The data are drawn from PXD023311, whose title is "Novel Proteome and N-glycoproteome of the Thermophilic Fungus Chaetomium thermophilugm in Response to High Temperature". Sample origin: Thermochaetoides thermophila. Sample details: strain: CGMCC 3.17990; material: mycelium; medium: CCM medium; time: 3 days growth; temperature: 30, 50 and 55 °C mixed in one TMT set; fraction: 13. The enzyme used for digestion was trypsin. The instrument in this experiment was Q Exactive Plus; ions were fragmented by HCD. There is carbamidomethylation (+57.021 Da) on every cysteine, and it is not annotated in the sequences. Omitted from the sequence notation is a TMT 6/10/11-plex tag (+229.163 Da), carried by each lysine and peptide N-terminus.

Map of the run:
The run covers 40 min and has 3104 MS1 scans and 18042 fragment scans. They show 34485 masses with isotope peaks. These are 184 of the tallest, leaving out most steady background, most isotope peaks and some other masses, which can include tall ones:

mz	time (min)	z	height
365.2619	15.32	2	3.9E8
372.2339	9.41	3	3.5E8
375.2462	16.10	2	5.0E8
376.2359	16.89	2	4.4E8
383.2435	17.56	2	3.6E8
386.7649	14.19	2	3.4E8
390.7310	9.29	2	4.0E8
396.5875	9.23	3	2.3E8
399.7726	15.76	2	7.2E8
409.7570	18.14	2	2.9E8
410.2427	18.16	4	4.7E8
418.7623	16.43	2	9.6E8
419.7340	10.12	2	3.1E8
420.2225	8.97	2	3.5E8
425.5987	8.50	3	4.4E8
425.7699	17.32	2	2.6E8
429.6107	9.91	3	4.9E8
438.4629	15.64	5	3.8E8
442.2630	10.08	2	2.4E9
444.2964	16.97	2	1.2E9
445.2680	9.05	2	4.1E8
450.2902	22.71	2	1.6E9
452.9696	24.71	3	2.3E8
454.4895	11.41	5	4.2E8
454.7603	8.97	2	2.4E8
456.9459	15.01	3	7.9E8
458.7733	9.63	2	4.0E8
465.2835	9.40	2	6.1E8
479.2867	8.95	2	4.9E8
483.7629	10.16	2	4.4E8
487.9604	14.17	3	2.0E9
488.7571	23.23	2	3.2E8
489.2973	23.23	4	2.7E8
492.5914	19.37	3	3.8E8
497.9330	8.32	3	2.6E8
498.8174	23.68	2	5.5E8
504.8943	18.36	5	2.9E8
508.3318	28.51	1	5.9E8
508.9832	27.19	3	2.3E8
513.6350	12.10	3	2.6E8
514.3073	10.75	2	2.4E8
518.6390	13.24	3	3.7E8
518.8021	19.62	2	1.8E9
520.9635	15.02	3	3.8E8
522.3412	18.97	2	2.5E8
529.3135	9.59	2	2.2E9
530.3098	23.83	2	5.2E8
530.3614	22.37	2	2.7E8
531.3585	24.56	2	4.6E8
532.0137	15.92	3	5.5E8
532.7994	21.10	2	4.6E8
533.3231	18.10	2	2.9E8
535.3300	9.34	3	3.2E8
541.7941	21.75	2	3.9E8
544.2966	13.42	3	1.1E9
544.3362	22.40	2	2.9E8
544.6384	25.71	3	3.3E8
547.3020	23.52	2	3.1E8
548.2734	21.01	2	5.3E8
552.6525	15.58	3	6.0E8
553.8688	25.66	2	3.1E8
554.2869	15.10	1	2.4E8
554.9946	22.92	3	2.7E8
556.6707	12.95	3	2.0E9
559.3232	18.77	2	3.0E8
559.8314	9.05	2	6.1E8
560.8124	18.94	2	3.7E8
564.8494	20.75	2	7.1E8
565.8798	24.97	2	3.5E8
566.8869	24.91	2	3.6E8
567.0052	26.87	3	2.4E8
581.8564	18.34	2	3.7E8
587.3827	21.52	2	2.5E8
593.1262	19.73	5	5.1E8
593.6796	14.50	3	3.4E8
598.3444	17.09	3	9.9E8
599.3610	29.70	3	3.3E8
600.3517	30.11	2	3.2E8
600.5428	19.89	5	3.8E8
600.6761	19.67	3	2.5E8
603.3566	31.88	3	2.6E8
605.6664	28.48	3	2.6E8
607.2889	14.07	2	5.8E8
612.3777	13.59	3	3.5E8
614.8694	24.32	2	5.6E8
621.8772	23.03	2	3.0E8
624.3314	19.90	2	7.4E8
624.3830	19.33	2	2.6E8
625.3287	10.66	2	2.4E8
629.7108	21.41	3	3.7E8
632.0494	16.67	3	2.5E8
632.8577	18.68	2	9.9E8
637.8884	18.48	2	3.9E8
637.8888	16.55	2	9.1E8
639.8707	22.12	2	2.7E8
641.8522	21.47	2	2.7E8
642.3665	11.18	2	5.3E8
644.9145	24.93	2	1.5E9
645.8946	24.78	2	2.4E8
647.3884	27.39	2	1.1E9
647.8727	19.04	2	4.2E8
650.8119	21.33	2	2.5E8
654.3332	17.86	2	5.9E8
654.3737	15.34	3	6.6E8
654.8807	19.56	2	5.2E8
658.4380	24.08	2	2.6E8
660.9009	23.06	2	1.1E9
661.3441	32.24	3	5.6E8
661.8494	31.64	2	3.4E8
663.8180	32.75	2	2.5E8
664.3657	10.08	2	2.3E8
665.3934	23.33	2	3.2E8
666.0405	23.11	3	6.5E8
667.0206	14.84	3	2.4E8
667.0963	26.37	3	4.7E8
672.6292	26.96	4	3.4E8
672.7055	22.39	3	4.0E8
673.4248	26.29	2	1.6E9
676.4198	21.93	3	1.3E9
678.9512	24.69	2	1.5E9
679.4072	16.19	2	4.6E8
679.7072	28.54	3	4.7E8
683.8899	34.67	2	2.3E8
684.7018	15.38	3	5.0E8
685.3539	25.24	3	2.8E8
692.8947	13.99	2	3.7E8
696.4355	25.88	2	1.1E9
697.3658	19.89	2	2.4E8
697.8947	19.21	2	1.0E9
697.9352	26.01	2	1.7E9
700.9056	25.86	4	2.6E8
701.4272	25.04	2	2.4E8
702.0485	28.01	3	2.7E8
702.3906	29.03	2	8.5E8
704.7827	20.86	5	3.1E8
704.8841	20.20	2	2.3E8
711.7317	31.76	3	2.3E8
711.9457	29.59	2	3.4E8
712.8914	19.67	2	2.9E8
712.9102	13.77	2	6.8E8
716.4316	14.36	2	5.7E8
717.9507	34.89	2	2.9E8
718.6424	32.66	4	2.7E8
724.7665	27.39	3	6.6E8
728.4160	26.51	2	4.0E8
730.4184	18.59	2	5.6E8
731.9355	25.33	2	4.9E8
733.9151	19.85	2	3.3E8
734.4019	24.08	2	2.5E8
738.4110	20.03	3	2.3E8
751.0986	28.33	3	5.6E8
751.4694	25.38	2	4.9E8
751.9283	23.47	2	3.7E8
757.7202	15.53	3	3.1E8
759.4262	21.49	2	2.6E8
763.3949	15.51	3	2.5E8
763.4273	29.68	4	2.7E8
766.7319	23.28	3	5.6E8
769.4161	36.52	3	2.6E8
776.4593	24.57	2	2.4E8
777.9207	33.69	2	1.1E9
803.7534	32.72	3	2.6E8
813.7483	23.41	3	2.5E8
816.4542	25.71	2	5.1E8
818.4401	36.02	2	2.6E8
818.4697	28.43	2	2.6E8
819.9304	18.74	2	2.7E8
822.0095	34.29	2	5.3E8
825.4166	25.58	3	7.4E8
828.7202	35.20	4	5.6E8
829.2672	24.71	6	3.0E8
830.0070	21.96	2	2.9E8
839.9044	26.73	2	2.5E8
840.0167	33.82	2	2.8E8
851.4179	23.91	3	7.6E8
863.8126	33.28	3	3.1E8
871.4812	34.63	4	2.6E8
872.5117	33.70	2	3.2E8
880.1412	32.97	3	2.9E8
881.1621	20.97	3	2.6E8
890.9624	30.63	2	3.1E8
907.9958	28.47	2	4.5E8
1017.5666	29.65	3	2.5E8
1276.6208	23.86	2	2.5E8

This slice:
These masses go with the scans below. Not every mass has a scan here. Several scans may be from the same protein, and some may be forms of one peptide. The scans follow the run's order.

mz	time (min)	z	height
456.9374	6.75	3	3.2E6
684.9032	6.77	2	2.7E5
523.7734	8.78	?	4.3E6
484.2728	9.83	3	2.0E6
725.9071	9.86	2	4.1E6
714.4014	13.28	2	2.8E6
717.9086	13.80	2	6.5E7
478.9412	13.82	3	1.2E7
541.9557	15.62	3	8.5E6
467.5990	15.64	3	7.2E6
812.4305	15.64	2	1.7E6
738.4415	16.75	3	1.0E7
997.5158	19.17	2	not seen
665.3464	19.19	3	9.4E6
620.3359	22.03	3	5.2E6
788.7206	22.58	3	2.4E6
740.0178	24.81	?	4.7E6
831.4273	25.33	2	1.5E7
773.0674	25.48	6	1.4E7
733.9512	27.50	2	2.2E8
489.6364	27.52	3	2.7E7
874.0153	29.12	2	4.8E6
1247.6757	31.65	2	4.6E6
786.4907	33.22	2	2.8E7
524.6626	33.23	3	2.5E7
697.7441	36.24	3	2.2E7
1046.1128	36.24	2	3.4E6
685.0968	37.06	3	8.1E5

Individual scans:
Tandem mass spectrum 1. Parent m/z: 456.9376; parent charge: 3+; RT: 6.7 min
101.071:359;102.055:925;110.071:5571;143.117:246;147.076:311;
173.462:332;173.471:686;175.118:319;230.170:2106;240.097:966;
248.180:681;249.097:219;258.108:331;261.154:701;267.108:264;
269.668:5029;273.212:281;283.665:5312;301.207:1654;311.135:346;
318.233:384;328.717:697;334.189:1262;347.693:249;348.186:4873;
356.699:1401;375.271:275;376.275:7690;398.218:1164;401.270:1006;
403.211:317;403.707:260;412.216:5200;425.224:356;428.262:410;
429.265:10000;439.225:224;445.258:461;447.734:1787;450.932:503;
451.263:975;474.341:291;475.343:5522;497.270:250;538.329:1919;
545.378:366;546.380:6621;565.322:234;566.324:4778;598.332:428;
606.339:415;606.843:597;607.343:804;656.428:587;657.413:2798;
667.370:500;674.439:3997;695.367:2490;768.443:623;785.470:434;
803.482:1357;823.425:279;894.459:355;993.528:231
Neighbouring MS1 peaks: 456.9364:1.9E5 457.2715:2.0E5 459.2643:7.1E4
Explained peaks:
y1 376.275
y2 475.343
y3 546.380
y4 674.439
y5 803.482
b1 301.207
b2 429.265
b3 566.324
b3++ 283.665
b4 695.367
b4++ 348.186
b5 823.425
b5++ 412.216
b6 894.459
b6++ 447.734
b7 993.528
b7++ 497.270
y4-H2O 656.428
y4-NH3 657.413
y5-H2O 785.470
b5-H2O++ 403.211
b5-NH3++ 403.707
b6-NH3++ 439.225
a1 273.212
a2 401.270
a3 538.329
a4 667.370
prec-H2O+++ 450.932
prec-NH3+++ 451.263
int EQ-H2O 240.097
int HE-H2O 249.097
int EQ 258.108
int HE 267.108
Q immonium 101.071
E immonium 102.055
H immonium 110.071
whole tag 230.170
Interpretation: AQHEQAVK
Reliability: 0.99
Other candidates: none

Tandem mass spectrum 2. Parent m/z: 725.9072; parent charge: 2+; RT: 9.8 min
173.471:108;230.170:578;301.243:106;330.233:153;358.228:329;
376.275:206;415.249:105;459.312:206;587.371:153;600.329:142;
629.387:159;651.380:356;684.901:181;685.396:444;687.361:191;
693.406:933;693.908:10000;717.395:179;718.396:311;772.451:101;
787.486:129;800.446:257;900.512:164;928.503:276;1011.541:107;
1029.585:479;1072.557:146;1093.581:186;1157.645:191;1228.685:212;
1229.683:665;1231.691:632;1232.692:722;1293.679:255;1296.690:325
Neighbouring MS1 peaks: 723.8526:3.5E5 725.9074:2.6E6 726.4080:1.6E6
Explained peaks:
y1 376.275
y8 1093.581
b1 358.228
b2 415.249
b4 600.329
b5 687.361
b6 800.446
b7 928.503
y2-CH4SO 459.312
y3-CH4SO 587.371
y5-CH4SO 787.486
y8-CH4SO 1029.585
b8-CH4SO 1011.541
a1 330.233
a6 772.451
a7 900.512
prec-CH4SO++ 693.908
prec-NH3++ 717.395
whole tag 230.170
Interpretation: QGGQSLQM[Oxidation]K
Reliability: 0.90
Other candidates: none

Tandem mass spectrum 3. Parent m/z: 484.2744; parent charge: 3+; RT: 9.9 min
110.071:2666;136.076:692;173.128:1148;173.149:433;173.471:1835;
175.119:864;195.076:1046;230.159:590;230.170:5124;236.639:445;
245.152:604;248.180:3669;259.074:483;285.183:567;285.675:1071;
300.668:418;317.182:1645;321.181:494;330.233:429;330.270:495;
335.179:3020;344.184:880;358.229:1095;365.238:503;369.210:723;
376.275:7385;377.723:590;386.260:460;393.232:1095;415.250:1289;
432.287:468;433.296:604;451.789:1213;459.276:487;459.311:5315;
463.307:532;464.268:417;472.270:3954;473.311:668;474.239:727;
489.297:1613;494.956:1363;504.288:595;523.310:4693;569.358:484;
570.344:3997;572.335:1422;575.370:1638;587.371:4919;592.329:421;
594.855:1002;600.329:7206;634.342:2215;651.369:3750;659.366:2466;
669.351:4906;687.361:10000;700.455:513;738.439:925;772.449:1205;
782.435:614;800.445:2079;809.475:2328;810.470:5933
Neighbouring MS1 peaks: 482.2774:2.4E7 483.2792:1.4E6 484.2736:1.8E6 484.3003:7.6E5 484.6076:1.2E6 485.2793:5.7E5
The same neutral mass as scan 2, in a different charge state and at about the same time. Recurring here: that scan's b1, b2, b4, b5, b6 and y1.
Explained peaks:
y1 376.275
y2 523.310
y3 651.369
b1 358.229
b2 415.250
b3 472.270
b4 600.329
b5 687.361
b6 800.445
y2-CH4SO 459.311
y3-CH4SO 587.371
y3-NH3 634.342
y4-CH4SO 700.455
b5-H2O 669.351
b6-H2O 782.435
a1 330.233
a4 572.335
a5 659.366
a6 772.449
whole tag 230.170
Interpretation: QGGQSLQM[Oxidation]K
Reliability: 0.99
Other candidates: none

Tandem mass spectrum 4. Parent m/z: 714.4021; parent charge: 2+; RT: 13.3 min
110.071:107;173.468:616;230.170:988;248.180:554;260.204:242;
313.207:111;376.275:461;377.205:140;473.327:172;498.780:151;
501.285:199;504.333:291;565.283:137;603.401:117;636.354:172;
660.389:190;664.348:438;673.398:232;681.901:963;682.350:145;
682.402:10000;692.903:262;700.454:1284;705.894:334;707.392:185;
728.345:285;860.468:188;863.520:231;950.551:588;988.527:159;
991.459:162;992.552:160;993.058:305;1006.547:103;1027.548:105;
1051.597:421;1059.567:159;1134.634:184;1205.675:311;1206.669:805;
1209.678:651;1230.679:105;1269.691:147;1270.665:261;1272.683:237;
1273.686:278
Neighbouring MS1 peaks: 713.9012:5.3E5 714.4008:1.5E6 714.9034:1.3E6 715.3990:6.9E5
Explained peaks:
y1 376.275
y2 504.333
y3 603.401
y4 700.454
y5 863.520
y6 950.551
y7 1051.597
b1 377.205
b3 565.283
b4 728.345
b3-CH4SO 501.285
b4-CH4SO 664.348
b6-CH4SO 860.468
b7-CH4SO 988.527
prec-CH4SO++ 682.402
prec-NH3++ 705.894
whole tag 230.170
Interpretation: M[Oxidation]TSYPVQK
Reliability: 0.99
Other candidates: none

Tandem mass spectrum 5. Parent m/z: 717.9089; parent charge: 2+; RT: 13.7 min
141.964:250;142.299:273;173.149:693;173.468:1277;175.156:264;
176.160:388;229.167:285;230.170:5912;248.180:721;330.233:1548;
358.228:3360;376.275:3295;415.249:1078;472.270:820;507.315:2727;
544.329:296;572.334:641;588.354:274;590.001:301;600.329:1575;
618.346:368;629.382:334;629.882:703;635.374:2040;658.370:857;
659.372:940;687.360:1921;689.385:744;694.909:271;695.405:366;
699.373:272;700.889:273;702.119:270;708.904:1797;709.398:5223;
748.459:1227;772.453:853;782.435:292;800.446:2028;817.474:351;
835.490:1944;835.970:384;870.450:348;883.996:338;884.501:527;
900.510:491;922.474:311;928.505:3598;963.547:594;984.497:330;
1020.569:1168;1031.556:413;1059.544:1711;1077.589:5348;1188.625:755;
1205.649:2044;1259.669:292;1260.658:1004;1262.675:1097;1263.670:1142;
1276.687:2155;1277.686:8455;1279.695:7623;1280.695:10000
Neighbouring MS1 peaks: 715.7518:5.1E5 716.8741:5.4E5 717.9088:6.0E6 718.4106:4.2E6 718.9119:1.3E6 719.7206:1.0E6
Relative to scan 2, the neutral mass is about 16.00 Da lighter. Recurring here: that scan's b1, b2, b4, b5, b6, b7 and y1. Moved by the same mass: scan 2's y8 to 1077.589.
Explained peaks:
y1 376.275
y2 507.315
y3 635.374
y4 748.459
y5 835.490
y6 963.547
y7 1020.569
y8 1077.589
b1 358.228
b2 415.249
b3 472.270
b4 600.329
b5 687.360
b6 800.446
b7 928.505
b8 1059.544
y3-NH3 618.346
y5-H2O 817.474
b6-H2O 782.435
a1 330.233
a4 572.334
a6 772.453
a7 900.510
prec-H2O++ 708.904
prec-NH3++ 709.398
whole tag 230.170
Interpretation: QGGQSLQMK
Reliability: 0.99
Other candidates: none

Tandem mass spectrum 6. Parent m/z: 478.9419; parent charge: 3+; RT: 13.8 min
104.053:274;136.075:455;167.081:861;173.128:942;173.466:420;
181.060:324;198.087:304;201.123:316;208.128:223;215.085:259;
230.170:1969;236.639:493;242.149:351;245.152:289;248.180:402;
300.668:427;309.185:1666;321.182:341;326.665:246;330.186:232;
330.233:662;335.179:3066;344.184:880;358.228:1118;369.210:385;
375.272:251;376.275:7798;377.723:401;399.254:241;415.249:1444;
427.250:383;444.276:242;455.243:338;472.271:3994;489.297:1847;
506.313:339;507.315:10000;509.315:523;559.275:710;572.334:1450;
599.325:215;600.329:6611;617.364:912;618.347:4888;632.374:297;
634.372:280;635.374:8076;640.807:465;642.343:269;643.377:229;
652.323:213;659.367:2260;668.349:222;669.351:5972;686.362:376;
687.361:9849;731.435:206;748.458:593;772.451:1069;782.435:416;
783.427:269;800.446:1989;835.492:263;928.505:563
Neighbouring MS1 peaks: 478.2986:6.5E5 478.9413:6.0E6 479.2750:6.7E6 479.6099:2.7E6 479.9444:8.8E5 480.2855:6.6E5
The same neutral mass as scan 5, at another charge and at about the same time. The peaks in common include that scan's b5, b6, b7, y1, y2, y3, y4 and y5.
Explained peaks:
y1 376.275
y2 507.315
y3 635.374
y4 748.458
y5 835.492
b1 358.228
b2 415.249
b3 472.271
b4 600.329
b5 687.361
b6 800.446
b7 928.505
y3-H2O 617.364
y3-NH3 618.347
y4-NH3 731.435
b3-NH3 455.243
b5-H2O 669.351
b6-H2O 782.435
a1 330.233
a3 444.276
a4 572.334
a5 659.367
a6 772.451
int SL-CO 173.128
int SL 201.123
int LQ 242.149
M immonium 104.053
whole tag 230.170
Interpretation: QGGQSLQMK
Reliability: 0.99
Other candidates: none

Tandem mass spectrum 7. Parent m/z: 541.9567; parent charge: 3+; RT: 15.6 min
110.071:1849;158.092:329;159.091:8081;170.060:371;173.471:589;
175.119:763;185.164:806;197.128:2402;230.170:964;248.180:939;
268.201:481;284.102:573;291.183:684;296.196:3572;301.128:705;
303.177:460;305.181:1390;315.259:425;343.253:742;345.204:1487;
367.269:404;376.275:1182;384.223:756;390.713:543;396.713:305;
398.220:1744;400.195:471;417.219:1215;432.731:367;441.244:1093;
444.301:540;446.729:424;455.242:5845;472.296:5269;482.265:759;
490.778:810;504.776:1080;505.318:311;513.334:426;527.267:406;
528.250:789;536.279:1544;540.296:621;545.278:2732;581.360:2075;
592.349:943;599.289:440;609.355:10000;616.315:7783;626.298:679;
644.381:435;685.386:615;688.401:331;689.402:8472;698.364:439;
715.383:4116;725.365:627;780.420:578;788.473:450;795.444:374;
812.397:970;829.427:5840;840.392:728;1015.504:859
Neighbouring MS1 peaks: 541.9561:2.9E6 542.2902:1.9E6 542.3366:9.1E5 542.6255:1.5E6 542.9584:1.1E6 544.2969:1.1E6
Explained peaks:
y1 175.119
y3 303.177
y4 417.219
y5 545.278
y6 616.315
y7 715.383
y8 829.427
y9 1015.504
b1 343.253
b2 472.296
b3 609.355
b3++ 305.181
b4++ 398.220
b5++ 455.242
b6++ 504.776
b7++ 540.296
y1-NH3 158.092
y4-NH3 400.195
y5-NH3 528.250
y6-NH3 599.289
y8-NH3 812.397
b5-NH3++ 446.729
a1 315.259
a2 444.301
a3 581.360
prec-NH3+++ 536.279
int WN 301.128
H immonium 110.071
W immonium 159.091
whole tag 230.170
Interpretation: IEHWNVAQNAGR
Reliability: 0.99
Other candidates: none

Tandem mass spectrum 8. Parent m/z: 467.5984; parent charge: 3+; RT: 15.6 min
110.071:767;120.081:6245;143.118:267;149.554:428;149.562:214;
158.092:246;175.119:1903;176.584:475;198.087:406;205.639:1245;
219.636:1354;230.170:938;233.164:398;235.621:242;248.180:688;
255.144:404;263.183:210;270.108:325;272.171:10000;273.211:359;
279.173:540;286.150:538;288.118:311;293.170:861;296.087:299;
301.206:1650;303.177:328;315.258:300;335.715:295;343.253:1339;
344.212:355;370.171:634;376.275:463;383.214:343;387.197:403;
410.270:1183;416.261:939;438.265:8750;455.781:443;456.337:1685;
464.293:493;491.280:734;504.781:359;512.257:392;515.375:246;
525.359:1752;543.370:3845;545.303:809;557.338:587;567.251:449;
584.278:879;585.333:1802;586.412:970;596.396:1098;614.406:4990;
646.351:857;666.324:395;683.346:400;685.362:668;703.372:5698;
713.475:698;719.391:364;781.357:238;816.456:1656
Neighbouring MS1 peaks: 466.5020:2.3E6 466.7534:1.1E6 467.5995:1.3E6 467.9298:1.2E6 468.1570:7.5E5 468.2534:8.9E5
Explained peaks: none made
Interpretation: no confident match

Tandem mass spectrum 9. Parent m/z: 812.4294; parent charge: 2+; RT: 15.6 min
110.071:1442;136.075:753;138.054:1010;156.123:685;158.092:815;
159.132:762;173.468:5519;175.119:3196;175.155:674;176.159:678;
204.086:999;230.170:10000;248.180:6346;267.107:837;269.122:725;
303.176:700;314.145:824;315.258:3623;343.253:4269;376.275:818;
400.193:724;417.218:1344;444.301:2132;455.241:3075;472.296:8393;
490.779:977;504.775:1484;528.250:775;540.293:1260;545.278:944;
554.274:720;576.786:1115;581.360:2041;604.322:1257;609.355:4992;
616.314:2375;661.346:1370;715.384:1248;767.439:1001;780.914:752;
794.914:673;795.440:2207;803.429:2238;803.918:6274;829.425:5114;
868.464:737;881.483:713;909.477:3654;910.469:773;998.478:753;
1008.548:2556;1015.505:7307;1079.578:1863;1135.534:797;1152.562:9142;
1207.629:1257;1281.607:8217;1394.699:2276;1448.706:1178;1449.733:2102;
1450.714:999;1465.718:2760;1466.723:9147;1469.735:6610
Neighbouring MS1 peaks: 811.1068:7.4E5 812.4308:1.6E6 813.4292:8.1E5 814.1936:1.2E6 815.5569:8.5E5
Same neutral mass as scan 7, at another charge and at about the same time. Shared peaks include that scan's y1, y3, y4, y5, y6, y7, y8 and y9.
Explained peaks:
y1 175.119
y3 303.176
y4 417.218
y5 545.278
y6 616.314
y7 715.384
y8 829.425
y9 1015.505
y10 1152.562
y10++ 576.786
y11 1281.607
b1 343.253
b2 472.296
b3 609.355
b4 795.440
b5 909.477
b6 1008.548
b6++ 504.775
b7 1079.578
b7++ 540.293
b8 1207.629
b8++ 604.322
b9++ 661.346
b11 1449.733
y1-NH3 158.092
y4-NH3 400.193
y5-NH3 528.250
y9-NH3 998.478
y10-NH3 1135.534
a1 315.258
a2 444.301
a3 581.360
a4 767.439
a5 881.483
prec-H2O++ 803.429
prec-NH3++ 803.918
int EH 267.107
int AQN 314.145
H immonium 110.071
whole tag 230.170
Interpretation: IEHWNVAQNAGR
Reliability: 0.99
Other candidates: none

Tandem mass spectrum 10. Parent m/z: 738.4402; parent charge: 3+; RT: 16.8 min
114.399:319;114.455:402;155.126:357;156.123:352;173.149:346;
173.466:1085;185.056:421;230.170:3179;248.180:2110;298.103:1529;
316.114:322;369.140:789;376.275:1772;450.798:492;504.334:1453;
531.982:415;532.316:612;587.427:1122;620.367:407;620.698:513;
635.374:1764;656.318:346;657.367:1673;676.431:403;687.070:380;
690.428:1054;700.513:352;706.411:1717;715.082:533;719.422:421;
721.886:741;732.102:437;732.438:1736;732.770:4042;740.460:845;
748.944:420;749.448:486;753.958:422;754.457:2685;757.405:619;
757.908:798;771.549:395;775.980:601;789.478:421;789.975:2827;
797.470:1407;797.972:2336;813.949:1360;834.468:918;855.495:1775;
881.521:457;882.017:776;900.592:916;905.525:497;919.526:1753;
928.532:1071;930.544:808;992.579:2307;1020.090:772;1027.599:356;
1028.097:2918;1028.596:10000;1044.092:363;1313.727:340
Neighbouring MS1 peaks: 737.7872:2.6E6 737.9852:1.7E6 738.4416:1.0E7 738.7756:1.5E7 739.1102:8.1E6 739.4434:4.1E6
Explained peaks: none made
Interpretation: no confident match

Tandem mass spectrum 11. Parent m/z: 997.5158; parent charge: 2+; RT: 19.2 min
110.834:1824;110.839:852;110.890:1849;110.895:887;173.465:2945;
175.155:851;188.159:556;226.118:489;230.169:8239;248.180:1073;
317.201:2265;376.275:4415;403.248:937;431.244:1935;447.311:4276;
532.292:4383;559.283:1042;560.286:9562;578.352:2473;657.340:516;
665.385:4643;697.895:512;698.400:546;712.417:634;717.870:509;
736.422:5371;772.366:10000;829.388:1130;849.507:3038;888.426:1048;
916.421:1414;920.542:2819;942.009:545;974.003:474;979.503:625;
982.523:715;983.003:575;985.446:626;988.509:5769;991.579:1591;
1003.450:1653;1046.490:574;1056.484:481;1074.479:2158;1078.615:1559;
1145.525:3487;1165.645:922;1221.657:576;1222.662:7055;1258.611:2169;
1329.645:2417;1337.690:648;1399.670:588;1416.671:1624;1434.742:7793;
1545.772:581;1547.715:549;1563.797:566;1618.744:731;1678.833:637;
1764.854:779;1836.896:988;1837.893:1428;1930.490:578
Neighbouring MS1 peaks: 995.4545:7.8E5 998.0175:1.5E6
Explained peaks:
y1 376.275
y2 447.311
y3 578.352
y4 665.385
y5 736.422
y6 849.507
y7 920.542
y8 991.579
y9 1078.615
y10 1165.645
y11 1222.662
y12 1337.690
y13 1434.742
y13++ 717.870
y14 1563.797
b1 317.201
b2 431.244
b3 560.286
b4 657.340
b5 772.366
b6 829.388
b7 916.421
b8 1003.450
b9 1074.479
b10 1145.525
b11 1258.611
b12 1329.645
b13 1416.671
b14 1547.715
b15 1618.744
y14-H2O 1545.772
b8-H2O 985.446
b9-H2O 1056.484
a2 403.248
a3 532.292
a7 888.426
a9 1046.490
prec-H2O++ 988.509
whole tag 230.169
Interpretation: SNEPDGSSAALASMAK
Reliability: 0.99
Other candidates: none

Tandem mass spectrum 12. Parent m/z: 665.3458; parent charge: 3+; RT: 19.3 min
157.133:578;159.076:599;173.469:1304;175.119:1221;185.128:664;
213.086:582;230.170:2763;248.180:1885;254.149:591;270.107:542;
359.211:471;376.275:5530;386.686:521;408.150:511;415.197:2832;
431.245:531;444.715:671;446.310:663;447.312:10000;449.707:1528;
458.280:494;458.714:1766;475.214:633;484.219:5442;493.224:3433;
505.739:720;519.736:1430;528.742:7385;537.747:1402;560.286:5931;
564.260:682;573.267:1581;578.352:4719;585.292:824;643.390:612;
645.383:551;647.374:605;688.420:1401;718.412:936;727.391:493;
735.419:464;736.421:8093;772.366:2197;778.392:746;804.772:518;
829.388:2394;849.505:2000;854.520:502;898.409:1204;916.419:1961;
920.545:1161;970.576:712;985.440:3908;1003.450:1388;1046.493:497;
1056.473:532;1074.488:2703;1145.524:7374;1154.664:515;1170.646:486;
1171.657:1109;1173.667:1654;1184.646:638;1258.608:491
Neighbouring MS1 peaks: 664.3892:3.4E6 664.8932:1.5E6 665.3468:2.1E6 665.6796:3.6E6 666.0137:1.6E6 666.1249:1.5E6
The same neutral mass as scan 11, at another charge and at about the same time. Recurring here: scan 11's b10, b11, y1, y2, y3, y5, y6 and y7.
Explained peaks:
y1 376.275
y2 447.312
y3 578.352
y5 736.421
y6 849.505
y7 920.545
b2 431.245
b3 560.286
b5 772.366
b6 829.388
b7 916.419
b8 1003.450
b9 1074.488
b10 1145.524
b11 1258.608
y4-H2O 647.374
y5-H2O 718.412
b7-H2O 898.409
b8-H2O 985.440
b9-H2O 1056.473
a9 1046.493
int AL-CO 157.133
int SA 159.076
int AL 185.128
int PD 213.086
int PDG 270.107
whole tag 230.170
Interpretation: SNEPDGSSAALASMAK
Reliability: 0.99
Other candidates: none

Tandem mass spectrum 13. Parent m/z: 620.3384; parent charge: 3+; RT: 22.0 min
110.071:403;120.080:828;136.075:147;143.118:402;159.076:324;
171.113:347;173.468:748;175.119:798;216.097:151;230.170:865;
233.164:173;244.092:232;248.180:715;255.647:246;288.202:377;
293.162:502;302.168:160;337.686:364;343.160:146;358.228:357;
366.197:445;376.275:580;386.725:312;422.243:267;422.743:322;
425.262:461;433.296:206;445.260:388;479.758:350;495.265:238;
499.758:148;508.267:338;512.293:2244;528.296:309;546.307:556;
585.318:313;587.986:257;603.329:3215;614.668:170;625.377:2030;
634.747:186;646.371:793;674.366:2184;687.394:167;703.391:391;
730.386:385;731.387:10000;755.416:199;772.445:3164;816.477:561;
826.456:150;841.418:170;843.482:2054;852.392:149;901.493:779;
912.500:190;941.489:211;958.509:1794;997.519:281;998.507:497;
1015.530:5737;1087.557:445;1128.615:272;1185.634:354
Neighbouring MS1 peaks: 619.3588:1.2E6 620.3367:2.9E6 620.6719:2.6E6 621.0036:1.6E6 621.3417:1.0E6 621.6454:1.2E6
Explained peaks:
y1 175.119
y2 288.202
y3 425.262
y4 512.293
y5 625.377
y6 772.445
y6++ 386.725
y7 843.482
y7++ 422.243
y8 958.509
y8++ 479.758
y9 1015.530
y9++ 508.267
y10 1128.615
y11 1185.634
b2 358.228
b3 445.260
b4 546.307
b5 603.329
b6 674.366
b7 731.387
b9 901.493
b11 1087.557
y4-NH3 495.265
y6-NH3 755.416
y8-NH3 941.489
y9-H2O 997.519
y9-NH3++ 499.758
b4-H2O 528.296
b5-H2O 585.318
b8-H2O 826.456
b10-H2O 998.507
a6 646.371
a7 703.391
int GL-CO 143.118
int AS 159.076
int GL 171.113
int GN[Deamidated]A 244.092
int GLGN[Deamidated] 343.160
H immonium 110.071
F immonium 120.080
whole tag 230.170
Interpretation: GASTGAGLGN[Deamidated]AFLSHIR
Reliability: 0.99
Other candidates: none

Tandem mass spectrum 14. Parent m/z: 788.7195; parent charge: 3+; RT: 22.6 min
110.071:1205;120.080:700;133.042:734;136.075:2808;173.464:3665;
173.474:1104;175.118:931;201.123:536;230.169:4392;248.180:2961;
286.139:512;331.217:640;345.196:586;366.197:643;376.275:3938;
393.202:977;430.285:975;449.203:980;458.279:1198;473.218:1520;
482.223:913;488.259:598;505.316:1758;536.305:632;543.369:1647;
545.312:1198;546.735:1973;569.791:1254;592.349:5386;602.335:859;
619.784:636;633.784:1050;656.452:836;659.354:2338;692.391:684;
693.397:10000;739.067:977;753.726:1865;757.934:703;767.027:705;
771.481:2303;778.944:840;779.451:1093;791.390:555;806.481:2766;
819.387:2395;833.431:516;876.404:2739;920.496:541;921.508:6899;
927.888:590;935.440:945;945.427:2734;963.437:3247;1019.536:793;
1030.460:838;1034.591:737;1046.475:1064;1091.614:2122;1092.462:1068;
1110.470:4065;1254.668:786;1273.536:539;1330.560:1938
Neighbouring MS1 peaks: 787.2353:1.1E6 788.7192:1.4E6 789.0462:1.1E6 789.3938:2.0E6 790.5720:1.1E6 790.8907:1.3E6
Explained peaks:
y1 376.275
y2 505.316
y3 592.349
y4 693.397
y5 806.481
y6 921.508
y7 1034.591
y8 1091.614
y9 1254.668
b1 345.196
b2 458.279
b3 545.312
b4 602.335
b5 659.354
b6 819.387
b7 876.404
b8 963.437
b9 1110.470
b10 1273.536
b11 1330.560
b8-H2O 945.427
b9-CH4SO 1046.475
b9-H2O 1092.462
a2 430.285
a6 791.390
a8 935.440
int IS 201.123
int GID 286.139
int YGID 449.203
C(cam) immonium 133.042
Y immonium 136.075
whole tag 230.169
Interpretation: DISGGCGSM[Oxidation]YGIDITSEK
Reliability: 0.99
Other candidates: none

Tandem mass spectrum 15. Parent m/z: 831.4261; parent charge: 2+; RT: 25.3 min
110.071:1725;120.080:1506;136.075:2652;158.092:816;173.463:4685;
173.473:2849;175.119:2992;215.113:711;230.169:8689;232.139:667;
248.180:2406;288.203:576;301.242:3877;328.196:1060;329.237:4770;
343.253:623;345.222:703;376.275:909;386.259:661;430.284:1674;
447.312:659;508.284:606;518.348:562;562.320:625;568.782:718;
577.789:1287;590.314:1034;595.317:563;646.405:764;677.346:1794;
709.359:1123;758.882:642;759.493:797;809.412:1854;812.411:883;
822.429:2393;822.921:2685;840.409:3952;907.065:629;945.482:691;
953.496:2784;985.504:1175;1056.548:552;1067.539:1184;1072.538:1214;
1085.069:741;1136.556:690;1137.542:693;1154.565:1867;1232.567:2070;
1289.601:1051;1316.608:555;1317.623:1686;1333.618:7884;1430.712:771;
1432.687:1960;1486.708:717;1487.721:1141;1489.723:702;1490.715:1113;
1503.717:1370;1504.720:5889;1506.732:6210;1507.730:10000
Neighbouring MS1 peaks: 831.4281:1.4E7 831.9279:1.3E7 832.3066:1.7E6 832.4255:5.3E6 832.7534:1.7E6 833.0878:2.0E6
Explained peaks:
y1 175.119
y2 232.139
y3 345.222
y4 508.284
y5 595.317
y6 709.359
y8 985.504
y9 1072.538
y10 1232.567
y11 1333.618
b1 329.237
b2 430.284
b3 590.314
b4 677.346
b5 840.409
b6 953.496
b7 1067.539
b8 1154.565
b9 1317.623
b10 1430.712
b11 1487.721
y1-NH3 158.092
y2-NH3 215.113
y3-NH3 328.196
b8-H2O 1136.556
b8-NH3 1137.542
a1 301.242
a3 562.320
a5 812.411
Y immonium 136.075
whole tag 230.169
Interpretation: VTCSYLNSYLGR
Reliability: 0.99
Other candidates: none

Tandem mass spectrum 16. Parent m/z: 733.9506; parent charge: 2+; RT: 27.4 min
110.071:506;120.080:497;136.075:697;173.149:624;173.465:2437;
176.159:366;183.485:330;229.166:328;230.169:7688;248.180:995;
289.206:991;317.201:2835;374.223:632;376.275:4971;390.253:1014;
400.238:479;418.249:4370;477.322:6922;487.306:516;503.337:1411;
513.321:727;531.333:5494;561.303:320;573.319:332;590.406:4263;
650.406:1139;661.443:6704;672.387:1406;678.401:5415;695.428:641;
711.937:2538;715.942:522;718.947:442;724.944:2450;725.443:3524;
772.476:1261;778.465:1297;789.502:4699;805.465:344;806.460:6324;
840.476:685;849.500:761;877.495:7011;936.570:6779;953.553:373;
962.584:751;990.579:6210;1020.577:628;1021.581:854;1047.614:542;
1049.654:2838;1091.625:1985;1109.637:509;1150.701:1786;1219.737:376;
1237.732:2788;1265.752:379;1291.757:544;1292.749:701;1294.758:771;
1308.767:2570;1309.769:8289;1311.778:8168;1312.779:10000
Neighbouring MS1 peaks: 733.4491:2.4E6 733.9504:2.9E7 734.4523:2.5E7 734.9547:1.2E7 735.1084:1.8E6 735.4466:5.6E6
Explained peaks:
y1 376.275
y2 477.322
y3 590.406
y4 661.443
y5 789.502
y6 936.570
y7 1049.654
y8 1150.701
b1 317.201
b2 418.249
b3 531.333
b4 678.401
b5 806.460
b6 877.495
b7 990.579
b8 1091.625
y5-NH3 772.476
b2-H2O 400.238
b3-H2O 513.321
a1 289.206
a2 390.253
a3 503.337
a4 650.406
a5 778.465
a6 849.500
a7 962.584
prec-H2O++ 724.944
prec-NH3++ 725.443
F immonium 120.080
whole tag 230.169
Interpretation: STLFQAITK
Reliability: 0.99
Other candidates: none

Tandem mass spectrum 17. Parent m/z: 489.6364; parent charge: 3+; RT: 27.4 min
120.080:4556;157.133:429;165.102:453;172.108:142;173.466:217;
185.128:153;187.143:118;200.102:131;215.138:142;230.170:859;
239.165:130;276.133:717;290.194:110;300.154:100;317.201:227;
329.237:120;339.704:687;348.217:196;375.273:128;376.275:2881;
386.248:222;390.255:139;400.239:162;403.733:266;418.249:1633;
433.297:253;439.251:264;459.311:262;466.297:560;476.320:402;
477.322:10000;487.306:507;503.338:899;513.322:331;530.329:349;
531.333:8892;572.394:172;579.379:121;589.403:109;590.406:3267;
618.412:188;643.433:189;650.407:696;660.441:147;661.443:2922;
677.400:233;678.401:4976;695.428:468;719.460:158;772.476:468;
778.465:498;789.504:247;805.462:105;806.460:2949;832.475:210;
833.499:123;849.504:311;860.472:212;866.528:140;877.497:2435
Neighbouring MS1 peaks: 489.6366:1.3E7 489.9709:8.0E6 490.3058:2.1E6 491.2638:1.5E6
The same neutral mass as scan 16, in a different charge state and at about the same time. The peaks in common include that scan's b4, b5, b6, y1, y2, y3, y4 and y5.
Explained peaks:
y1 376.275
y2 477.322
y2++ 239.165
y3 590.406
y4 661.443
y5 789.504
b1 317.201
b2 418.249
b3 531.333
b4 678.401
b5 806.460
b6 877.497
y2-H2O 459.311
y3-H2O 572.394
y4-H2O 643.433
y5-NH3 772.476
y5-H2O++ 386.248
b2-H2O 400.239
b3-H2O 513.322
b6-NH3 860.472
a2 390.255
a3 503.338
a4 650.407
a5 778.465
a6 849.504
int AI-CO 157.133
int QA-CO 172.108
int AI 185.128
int TL-CO 187.143
int QA 200.102
int TL 215.138
int FQ 276.133
F immonium 120.080
whole tag 230.170
Interpretation: STLFQAITK
Reliability: 0.99
Other candidates: none

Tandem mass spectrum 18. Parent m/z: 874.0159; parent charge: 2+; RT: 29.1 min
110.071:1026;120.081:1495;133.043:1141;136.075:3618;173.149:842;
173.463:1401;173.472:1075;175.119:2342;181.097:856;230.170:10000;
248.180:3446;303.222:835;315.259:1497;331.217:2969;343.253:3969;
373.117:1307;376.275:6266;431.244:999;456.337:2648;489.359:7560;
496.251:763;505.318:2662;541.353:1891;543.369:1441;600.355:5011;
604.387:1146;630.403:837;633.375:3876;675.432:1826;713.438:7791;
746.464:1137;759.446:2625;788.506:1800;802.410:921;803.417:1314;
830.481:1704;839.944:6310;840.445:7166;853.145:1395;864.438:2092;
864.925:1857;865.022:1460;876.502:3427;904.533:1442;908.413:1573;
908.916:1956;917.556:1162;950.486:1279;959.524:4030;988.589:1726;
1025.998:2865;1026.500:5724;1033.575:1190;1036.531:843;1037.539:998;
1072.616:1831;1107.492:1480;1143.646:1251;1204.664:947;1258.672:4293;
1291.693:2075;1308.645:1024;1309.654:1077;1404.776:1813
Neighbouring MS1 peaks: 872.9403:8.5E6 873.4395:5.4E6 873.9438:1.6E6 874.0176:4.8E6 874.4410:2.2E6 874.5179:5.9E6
Explained peaks:
y1 376.275
y2 489.359
y3 604.387
y5 788.506
y6 917.556
y7 988.589
y9 1204.664
y10 1291.693
y11 1404.776
b1 343.253
b2 456.337
b3 543.369
b4 630.403
b5 759.446
b6 830.481
b7 959.524
b8 1072.616
b9 1143.646
b10 1258.672
a1 315.259
whole tag 230.170
Interpretation: LLSSEAEIADLK
Reliability: 0.99
Other candidates: none

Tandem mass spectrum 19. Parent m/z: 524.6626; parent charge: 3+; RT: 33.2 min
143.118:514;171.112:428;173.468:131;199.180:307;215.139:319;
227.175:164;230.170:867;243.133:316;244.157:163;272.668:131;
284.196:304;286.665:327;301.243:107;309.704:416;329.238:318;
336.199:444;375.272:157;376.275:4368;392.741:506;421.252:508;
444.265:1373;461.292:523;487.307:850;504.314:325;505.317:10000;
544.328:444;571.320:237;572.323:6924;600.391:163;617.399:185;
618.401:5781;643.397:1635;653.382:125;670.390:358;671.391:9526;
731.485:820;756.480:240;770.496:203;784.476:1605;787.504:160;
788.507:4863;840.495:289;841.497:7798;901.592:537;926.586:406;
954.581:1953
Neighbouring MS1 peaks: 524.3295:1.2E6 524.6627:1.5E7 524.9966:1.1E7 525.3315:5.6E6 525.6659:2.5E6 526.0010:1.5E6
Explained peaks:
y1 376.275
y2 505.317
y3 618.401
y3++ 309.704
y4 731.485
y5 788.507
y6 901.592
b1 329.238
b2 444.265
b3 572.323
b4 671.391
b5 784.476
b6 841.497
b7 954.581
y2-H2O 487.307
y2-H2O++ 244.157
y3-H2O 600.391
y5-H2O 770.496
b4-H2O 653.382
a1 301.243
a3 544.328
a4 643.397
a5 756.480
a7 926.586
int IG-CO 143.118
int IG 171.112
int LL-CO 199.180
int LE-CO 215.139
int LL 227.175
int LE 243.133
int IGL 284.196
whole tag 230.170
Interpretation: VDQVIGLLEK
Reliability: 0.99
Other candidates: none

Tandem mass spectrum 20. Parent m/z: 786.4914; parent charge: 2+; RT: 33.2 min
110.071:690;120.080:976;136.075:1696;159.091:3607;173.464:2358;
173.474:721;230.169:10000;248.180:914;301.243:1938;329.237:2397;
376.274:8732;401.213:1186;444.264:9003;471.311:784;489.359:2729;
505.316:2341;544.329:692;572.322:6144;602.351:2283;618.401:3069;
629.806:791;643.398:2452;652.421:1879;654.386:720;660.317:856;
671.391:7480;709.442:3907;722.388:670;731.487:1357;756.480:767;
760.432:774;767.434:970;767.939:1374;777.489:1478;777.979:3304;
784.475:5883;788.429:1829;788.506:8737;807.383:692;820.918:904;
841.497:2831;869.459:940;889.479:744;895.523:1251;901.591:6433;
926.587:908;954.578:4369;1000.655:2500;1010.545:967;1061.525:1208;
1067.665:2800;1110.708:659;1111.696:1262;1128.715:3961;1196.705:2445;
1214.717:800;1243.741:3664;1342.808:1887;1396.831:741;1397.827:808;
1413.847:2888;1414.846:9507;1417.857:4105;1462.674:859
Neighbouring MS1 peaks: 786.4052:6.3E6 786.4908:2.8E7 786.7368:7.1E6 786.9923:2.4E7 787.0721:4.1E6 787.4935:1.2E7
The same neutral mass as scan 19, at another charge and at about the same time. Shared peaks include that scan's b6, b7, y1, y2, y3, y4, y5 and y6.
Explained peaks:
y1 376.274
y2 505.316
y3 618.401
y4 731.487
y5 788.506
y6 901.591
y7 1000.655
y8 1128.715
y9 1243.741
b1 329.237
b2 444.264
b3 572.322
b4 671.391
b5 784.475
b6 841.497
b7 954.578
b8 1067.665
b9 1196.705
y8-H2O 1110.708
y8-NH3 1111.696
a1 301.243
a3 544.329
a4 643.398
a5 756.480
a7 926.587
prec-H2O++ 777.489
prec-NH3++ 777.979
whole tag 230.169
Interpretation: VDQVIGLLEK
Reliability: 0.99
Other candidates: none

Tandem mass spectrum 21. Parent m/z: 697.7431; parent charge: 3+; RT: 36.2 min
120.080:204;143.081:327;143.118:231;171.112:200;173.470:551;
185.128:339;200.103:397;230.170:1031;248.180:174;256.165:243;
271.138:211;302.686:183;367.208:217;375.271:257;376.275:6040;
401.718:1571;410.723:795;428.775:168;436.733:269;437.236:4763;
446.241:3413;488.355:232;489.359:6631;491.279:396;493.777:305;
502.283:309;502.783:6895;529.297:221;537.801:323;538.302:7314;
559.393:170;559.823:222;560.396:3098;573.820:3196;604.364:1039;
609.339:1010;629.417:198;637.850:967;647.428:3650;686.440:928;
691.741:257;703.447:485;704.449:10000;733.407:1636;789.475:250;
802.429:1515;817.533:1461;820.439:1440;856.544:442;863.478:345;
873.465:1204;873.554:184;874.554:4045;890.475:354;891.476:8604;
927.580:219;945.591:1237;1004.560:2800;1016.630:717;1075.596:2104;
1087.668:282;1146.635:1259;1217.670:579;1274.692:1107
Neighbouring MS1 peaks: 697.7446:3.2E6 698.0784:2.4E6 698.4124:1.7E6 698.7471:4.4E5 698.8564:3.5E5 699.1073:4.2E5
Explained peaks:
y1 376.275
y2 489.359
y3 560.396
y4 647.428
y5 704.449
y6 817.533
y7 874.554
y8 945.591
y9 1016.630
y10 1087.668
b2 491.279
b3 604.364
b4 733.407
b5 820.439
b6 891.476
b7 1004.560
b8 1075.596
b9 1146.635
b10 1217.670
b11 1274.692
y4-H2O 629.417
y5-H2O 686.440
y7-H2O 856.544
y7-H2O++ 428.775
y8-H2O 927.580
b5-H2O 802.429
b6-H2O 873.465
a6 863.478
prec-H2O+++ 691.741
int AA 143.081
int GL-CO 143.118
int GL 171.112
int AL 185.128
int AAG 200.103
int ALA 256.165
int AAAG 271.138
F immonium 120.080
whole tag 230.170
Interpretation: NFLESALAAAGLGSAIK
Reliability: 0.99
Other candidates: none

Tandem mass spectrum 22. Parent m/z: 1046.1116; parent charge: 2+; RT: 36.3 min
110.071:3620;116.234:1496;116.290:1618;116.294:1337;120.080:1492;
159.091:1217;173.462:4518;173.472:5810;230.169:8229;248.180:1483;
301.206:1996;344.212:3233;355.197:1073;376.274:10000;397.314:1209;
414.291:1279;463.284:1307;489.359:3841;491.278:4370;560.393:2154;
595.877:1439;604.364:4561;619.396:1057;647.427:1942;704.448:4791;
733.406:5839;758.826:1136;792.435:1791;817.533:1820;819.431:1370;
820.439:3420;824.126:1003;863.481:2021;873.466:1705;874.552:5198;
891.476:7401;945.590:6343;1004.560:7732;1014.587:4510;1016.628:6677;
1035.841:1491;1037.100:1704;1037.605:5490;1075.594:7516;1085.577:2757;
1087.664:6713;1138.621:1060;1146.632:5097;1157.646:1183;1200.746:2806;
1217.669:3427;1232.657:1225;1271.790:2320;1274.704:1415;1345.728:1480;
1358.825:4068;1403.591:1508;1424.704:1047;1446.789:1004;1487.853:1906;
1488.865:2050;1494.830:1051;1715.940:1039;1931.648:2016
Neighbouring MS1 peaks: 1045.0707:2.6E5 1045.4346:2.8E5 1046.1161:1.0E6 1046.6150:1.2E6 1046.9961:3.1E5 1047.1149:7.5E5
The same neutral mass as scan 21, at another charge and at about the same time. Recurring here: scan 21's y3, y4, y5, y6, y7, y8, y9 and y10.
Explained peaks:
y1 376.274
y2 489.359
y3 560.393
y4 647.427
y5 704.448
y6 817.533
y7 874.552
y8 945.590
y9 1016.628
y10 1087.664
y11 1200.746
y12 1271.790
y13 1358.825
y14 1487.853
b1 344.212
b2 491.278
b3 604.364
b4 733.406
b5 820.439
b6 891.476
b7 1004.560
b8 1075.594
b9 1146.632
b10 1217.669
b16 1715.940
b6-H2O 873.466
a2 463.284
a6 863.481
prec-H2O++ 1037.100
prec-NH3++ 1037.605
F immonium 120.080
whole tag 230.169
y14 M+1 1488.865
Interpretation: NFLESALAAAGLGSAIK
Reliability: 0.99
Other candidates: none

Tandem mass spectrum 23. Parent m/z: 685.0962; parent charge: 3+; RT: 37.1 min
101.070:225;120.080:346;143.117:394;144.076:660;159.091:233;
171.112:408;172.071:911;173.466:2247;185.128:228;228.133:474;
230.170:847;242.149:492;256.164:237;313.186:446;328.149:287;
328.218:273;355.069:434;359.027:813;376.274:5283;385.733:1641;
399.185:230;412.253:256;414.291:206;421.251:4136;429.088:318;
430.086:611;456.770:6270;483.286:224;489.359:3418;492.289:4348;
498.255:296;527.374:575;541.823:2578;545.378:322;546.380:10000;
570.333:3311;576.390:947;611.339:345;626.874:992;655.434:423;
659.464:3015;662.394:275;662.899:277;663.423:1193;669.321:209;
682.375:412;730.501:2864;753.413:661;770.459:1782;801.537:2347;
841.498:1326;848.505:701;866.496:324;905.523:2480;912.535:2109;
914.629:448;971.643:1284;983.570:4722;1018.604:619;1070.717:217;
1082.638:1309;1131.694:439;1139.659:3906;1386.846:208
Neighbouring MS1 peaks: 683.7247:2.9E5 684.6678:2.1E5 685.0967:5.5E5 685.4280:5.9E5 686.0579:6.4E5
Explained peaks:
y1 376.274
y2 489.359
y3 546.380
y4 659.464
y5 730.501
y6 801.537
y7 914.629
y8 971.643
y9 1070.717
b2 414.291
b3 527.374
b4 655.434
b5 770.459
b6 841.498
b7 912.535
b8 983.570
b9 1082.638
b10 1139.659
int AV-CO 143.117
int AV 171.112
int IA 185.128
int AVG 228.133
int LQ 242.149
int IAA 256.164
int AAAV 313.186
Q immonium 101.070
whole tag 230.170
Interpretation: ALLQDAAAVGIAALGIK
Reliability: 0.99
Other candidates: none

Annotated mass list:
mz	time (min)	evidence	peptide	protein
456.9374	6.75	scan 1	AQHEQAVK	Uncharacterized protein (G0SAQ6)
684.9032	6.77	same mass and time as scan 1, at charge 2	AQHEQAVK	Uncharacterized protein (G0SAQ6)
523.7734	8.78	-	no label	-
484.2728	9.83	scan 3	QGGQSLQM[Oxidation]K	Obg-like ATPase 1 (G0SDX2)
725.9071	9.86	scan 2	QGGQSLQM[Oxidation]K	Obg-like ATPase 1 (G0SDX2)
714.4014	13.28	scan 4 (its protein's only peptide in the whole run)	M[Oxidation]TSYPVQK	Peptide-methionine (R)-S-oxide reductase (G0S911) (rests on one peptide)
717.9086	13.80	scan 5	QGGQSLQMK	Obg-like ATPase 1 (G0SDX2)
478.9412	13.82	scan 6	QGGQSLQMK	Obg-like ATPase 1 (G0SDX2)
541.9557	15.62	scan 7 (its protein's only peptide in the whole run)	IEHWNVAQNAGR	Putative 2 iron, 2 sulfur cluster binding protein (G0S9X8) (rests on one peptide)
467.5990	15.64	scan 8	no label	-
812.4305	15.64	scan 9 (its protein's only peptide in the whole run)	IEHWNVAQNAGR	Putative 2 iron, 2 sulfur cluster binding protein (G0S9X8) (rests on one peptide)
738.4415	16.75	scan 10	no label	-
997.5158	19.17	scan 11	SNEPDGSSAALASMAK	Uncharacterized protein (G0SAQ6)
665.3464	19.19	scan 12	SNEPDGSSAALASMAK	Uncharacterized protein (G0SAQ6)
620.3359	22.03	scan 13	GASTGAGLGN[Deamidated]AFLSHIR	Obg-like ATPase 1 (G0SDX2)
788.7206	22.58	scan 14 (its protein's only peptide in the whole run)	DISGGCGSM[Oxidation]YGIDITSEK	Bola-like protein (G0S8P2) (rests on one peptide)
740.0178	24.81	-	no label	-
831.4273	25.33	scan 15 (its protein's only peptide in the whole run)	VTCSYLNSYLGR	Single-stranded DNA binding protein 12k chain-like protein (G0S7U6) (rests on one peptide)
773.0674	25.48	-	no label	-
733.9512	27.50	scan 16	STLFQAITK	Obg-like ATPase 1 (G0SDX2)
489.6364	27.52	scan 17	STLFQAITK	Obg-like ATPase 1 (G0SDX2)
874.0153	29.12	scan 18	LLSSEAEIADLK	Uncharacterized protein (G0SAQ6)
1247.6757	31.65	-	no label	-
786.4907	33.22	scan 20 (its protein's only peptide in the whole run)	VDQVIGLLEK	GPN-loop GTPase (G0S728) (rests on one peptide)
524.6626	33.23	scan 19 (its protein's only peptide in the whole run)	VDQVIGLLEK	GPN-loop GTPase (G0S728) (rests on one peptide)
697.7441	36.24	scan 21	NFLESALAAAGLGSAIK	DUF3824 domain-containing protein (G0S0G7)
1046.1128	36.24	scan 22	NFLESALAAAGLGSAIK	DUF3824 domain-containing protein (G0S0G7)
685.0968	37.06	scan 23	ALLQDAAAVGIAALGIK	DUF3824 domain-containing protein (G0S0G7)

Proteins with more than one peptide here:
- Scans 1, 11, 12 and 18: 3 peptides of Uncharacterized protein (CTHT_0043130, G0SAQ6, Chaetomium thermophilum). These scans cover residues 379-390, 724-731 and 1235-1250 of its 1294 residues.
- Scans 2, 3, 5, 6, 13, 16 and 17: 3 peptides of Obg-like ATPase 1 (CTHT_0053310, G0SDX2, Chaetomium thermophilum). These scans cover residues 172-180, 236-252 and 310-318 of its 594 residues.
- Scans 21, 22 and 23: 2 peptides of DUF3824 domain-containing protein (CTHT_0009960, G0S0G7, Chaetomium thermophilum). These scans cover residues 221-237 and 629-645 of its 750 residues.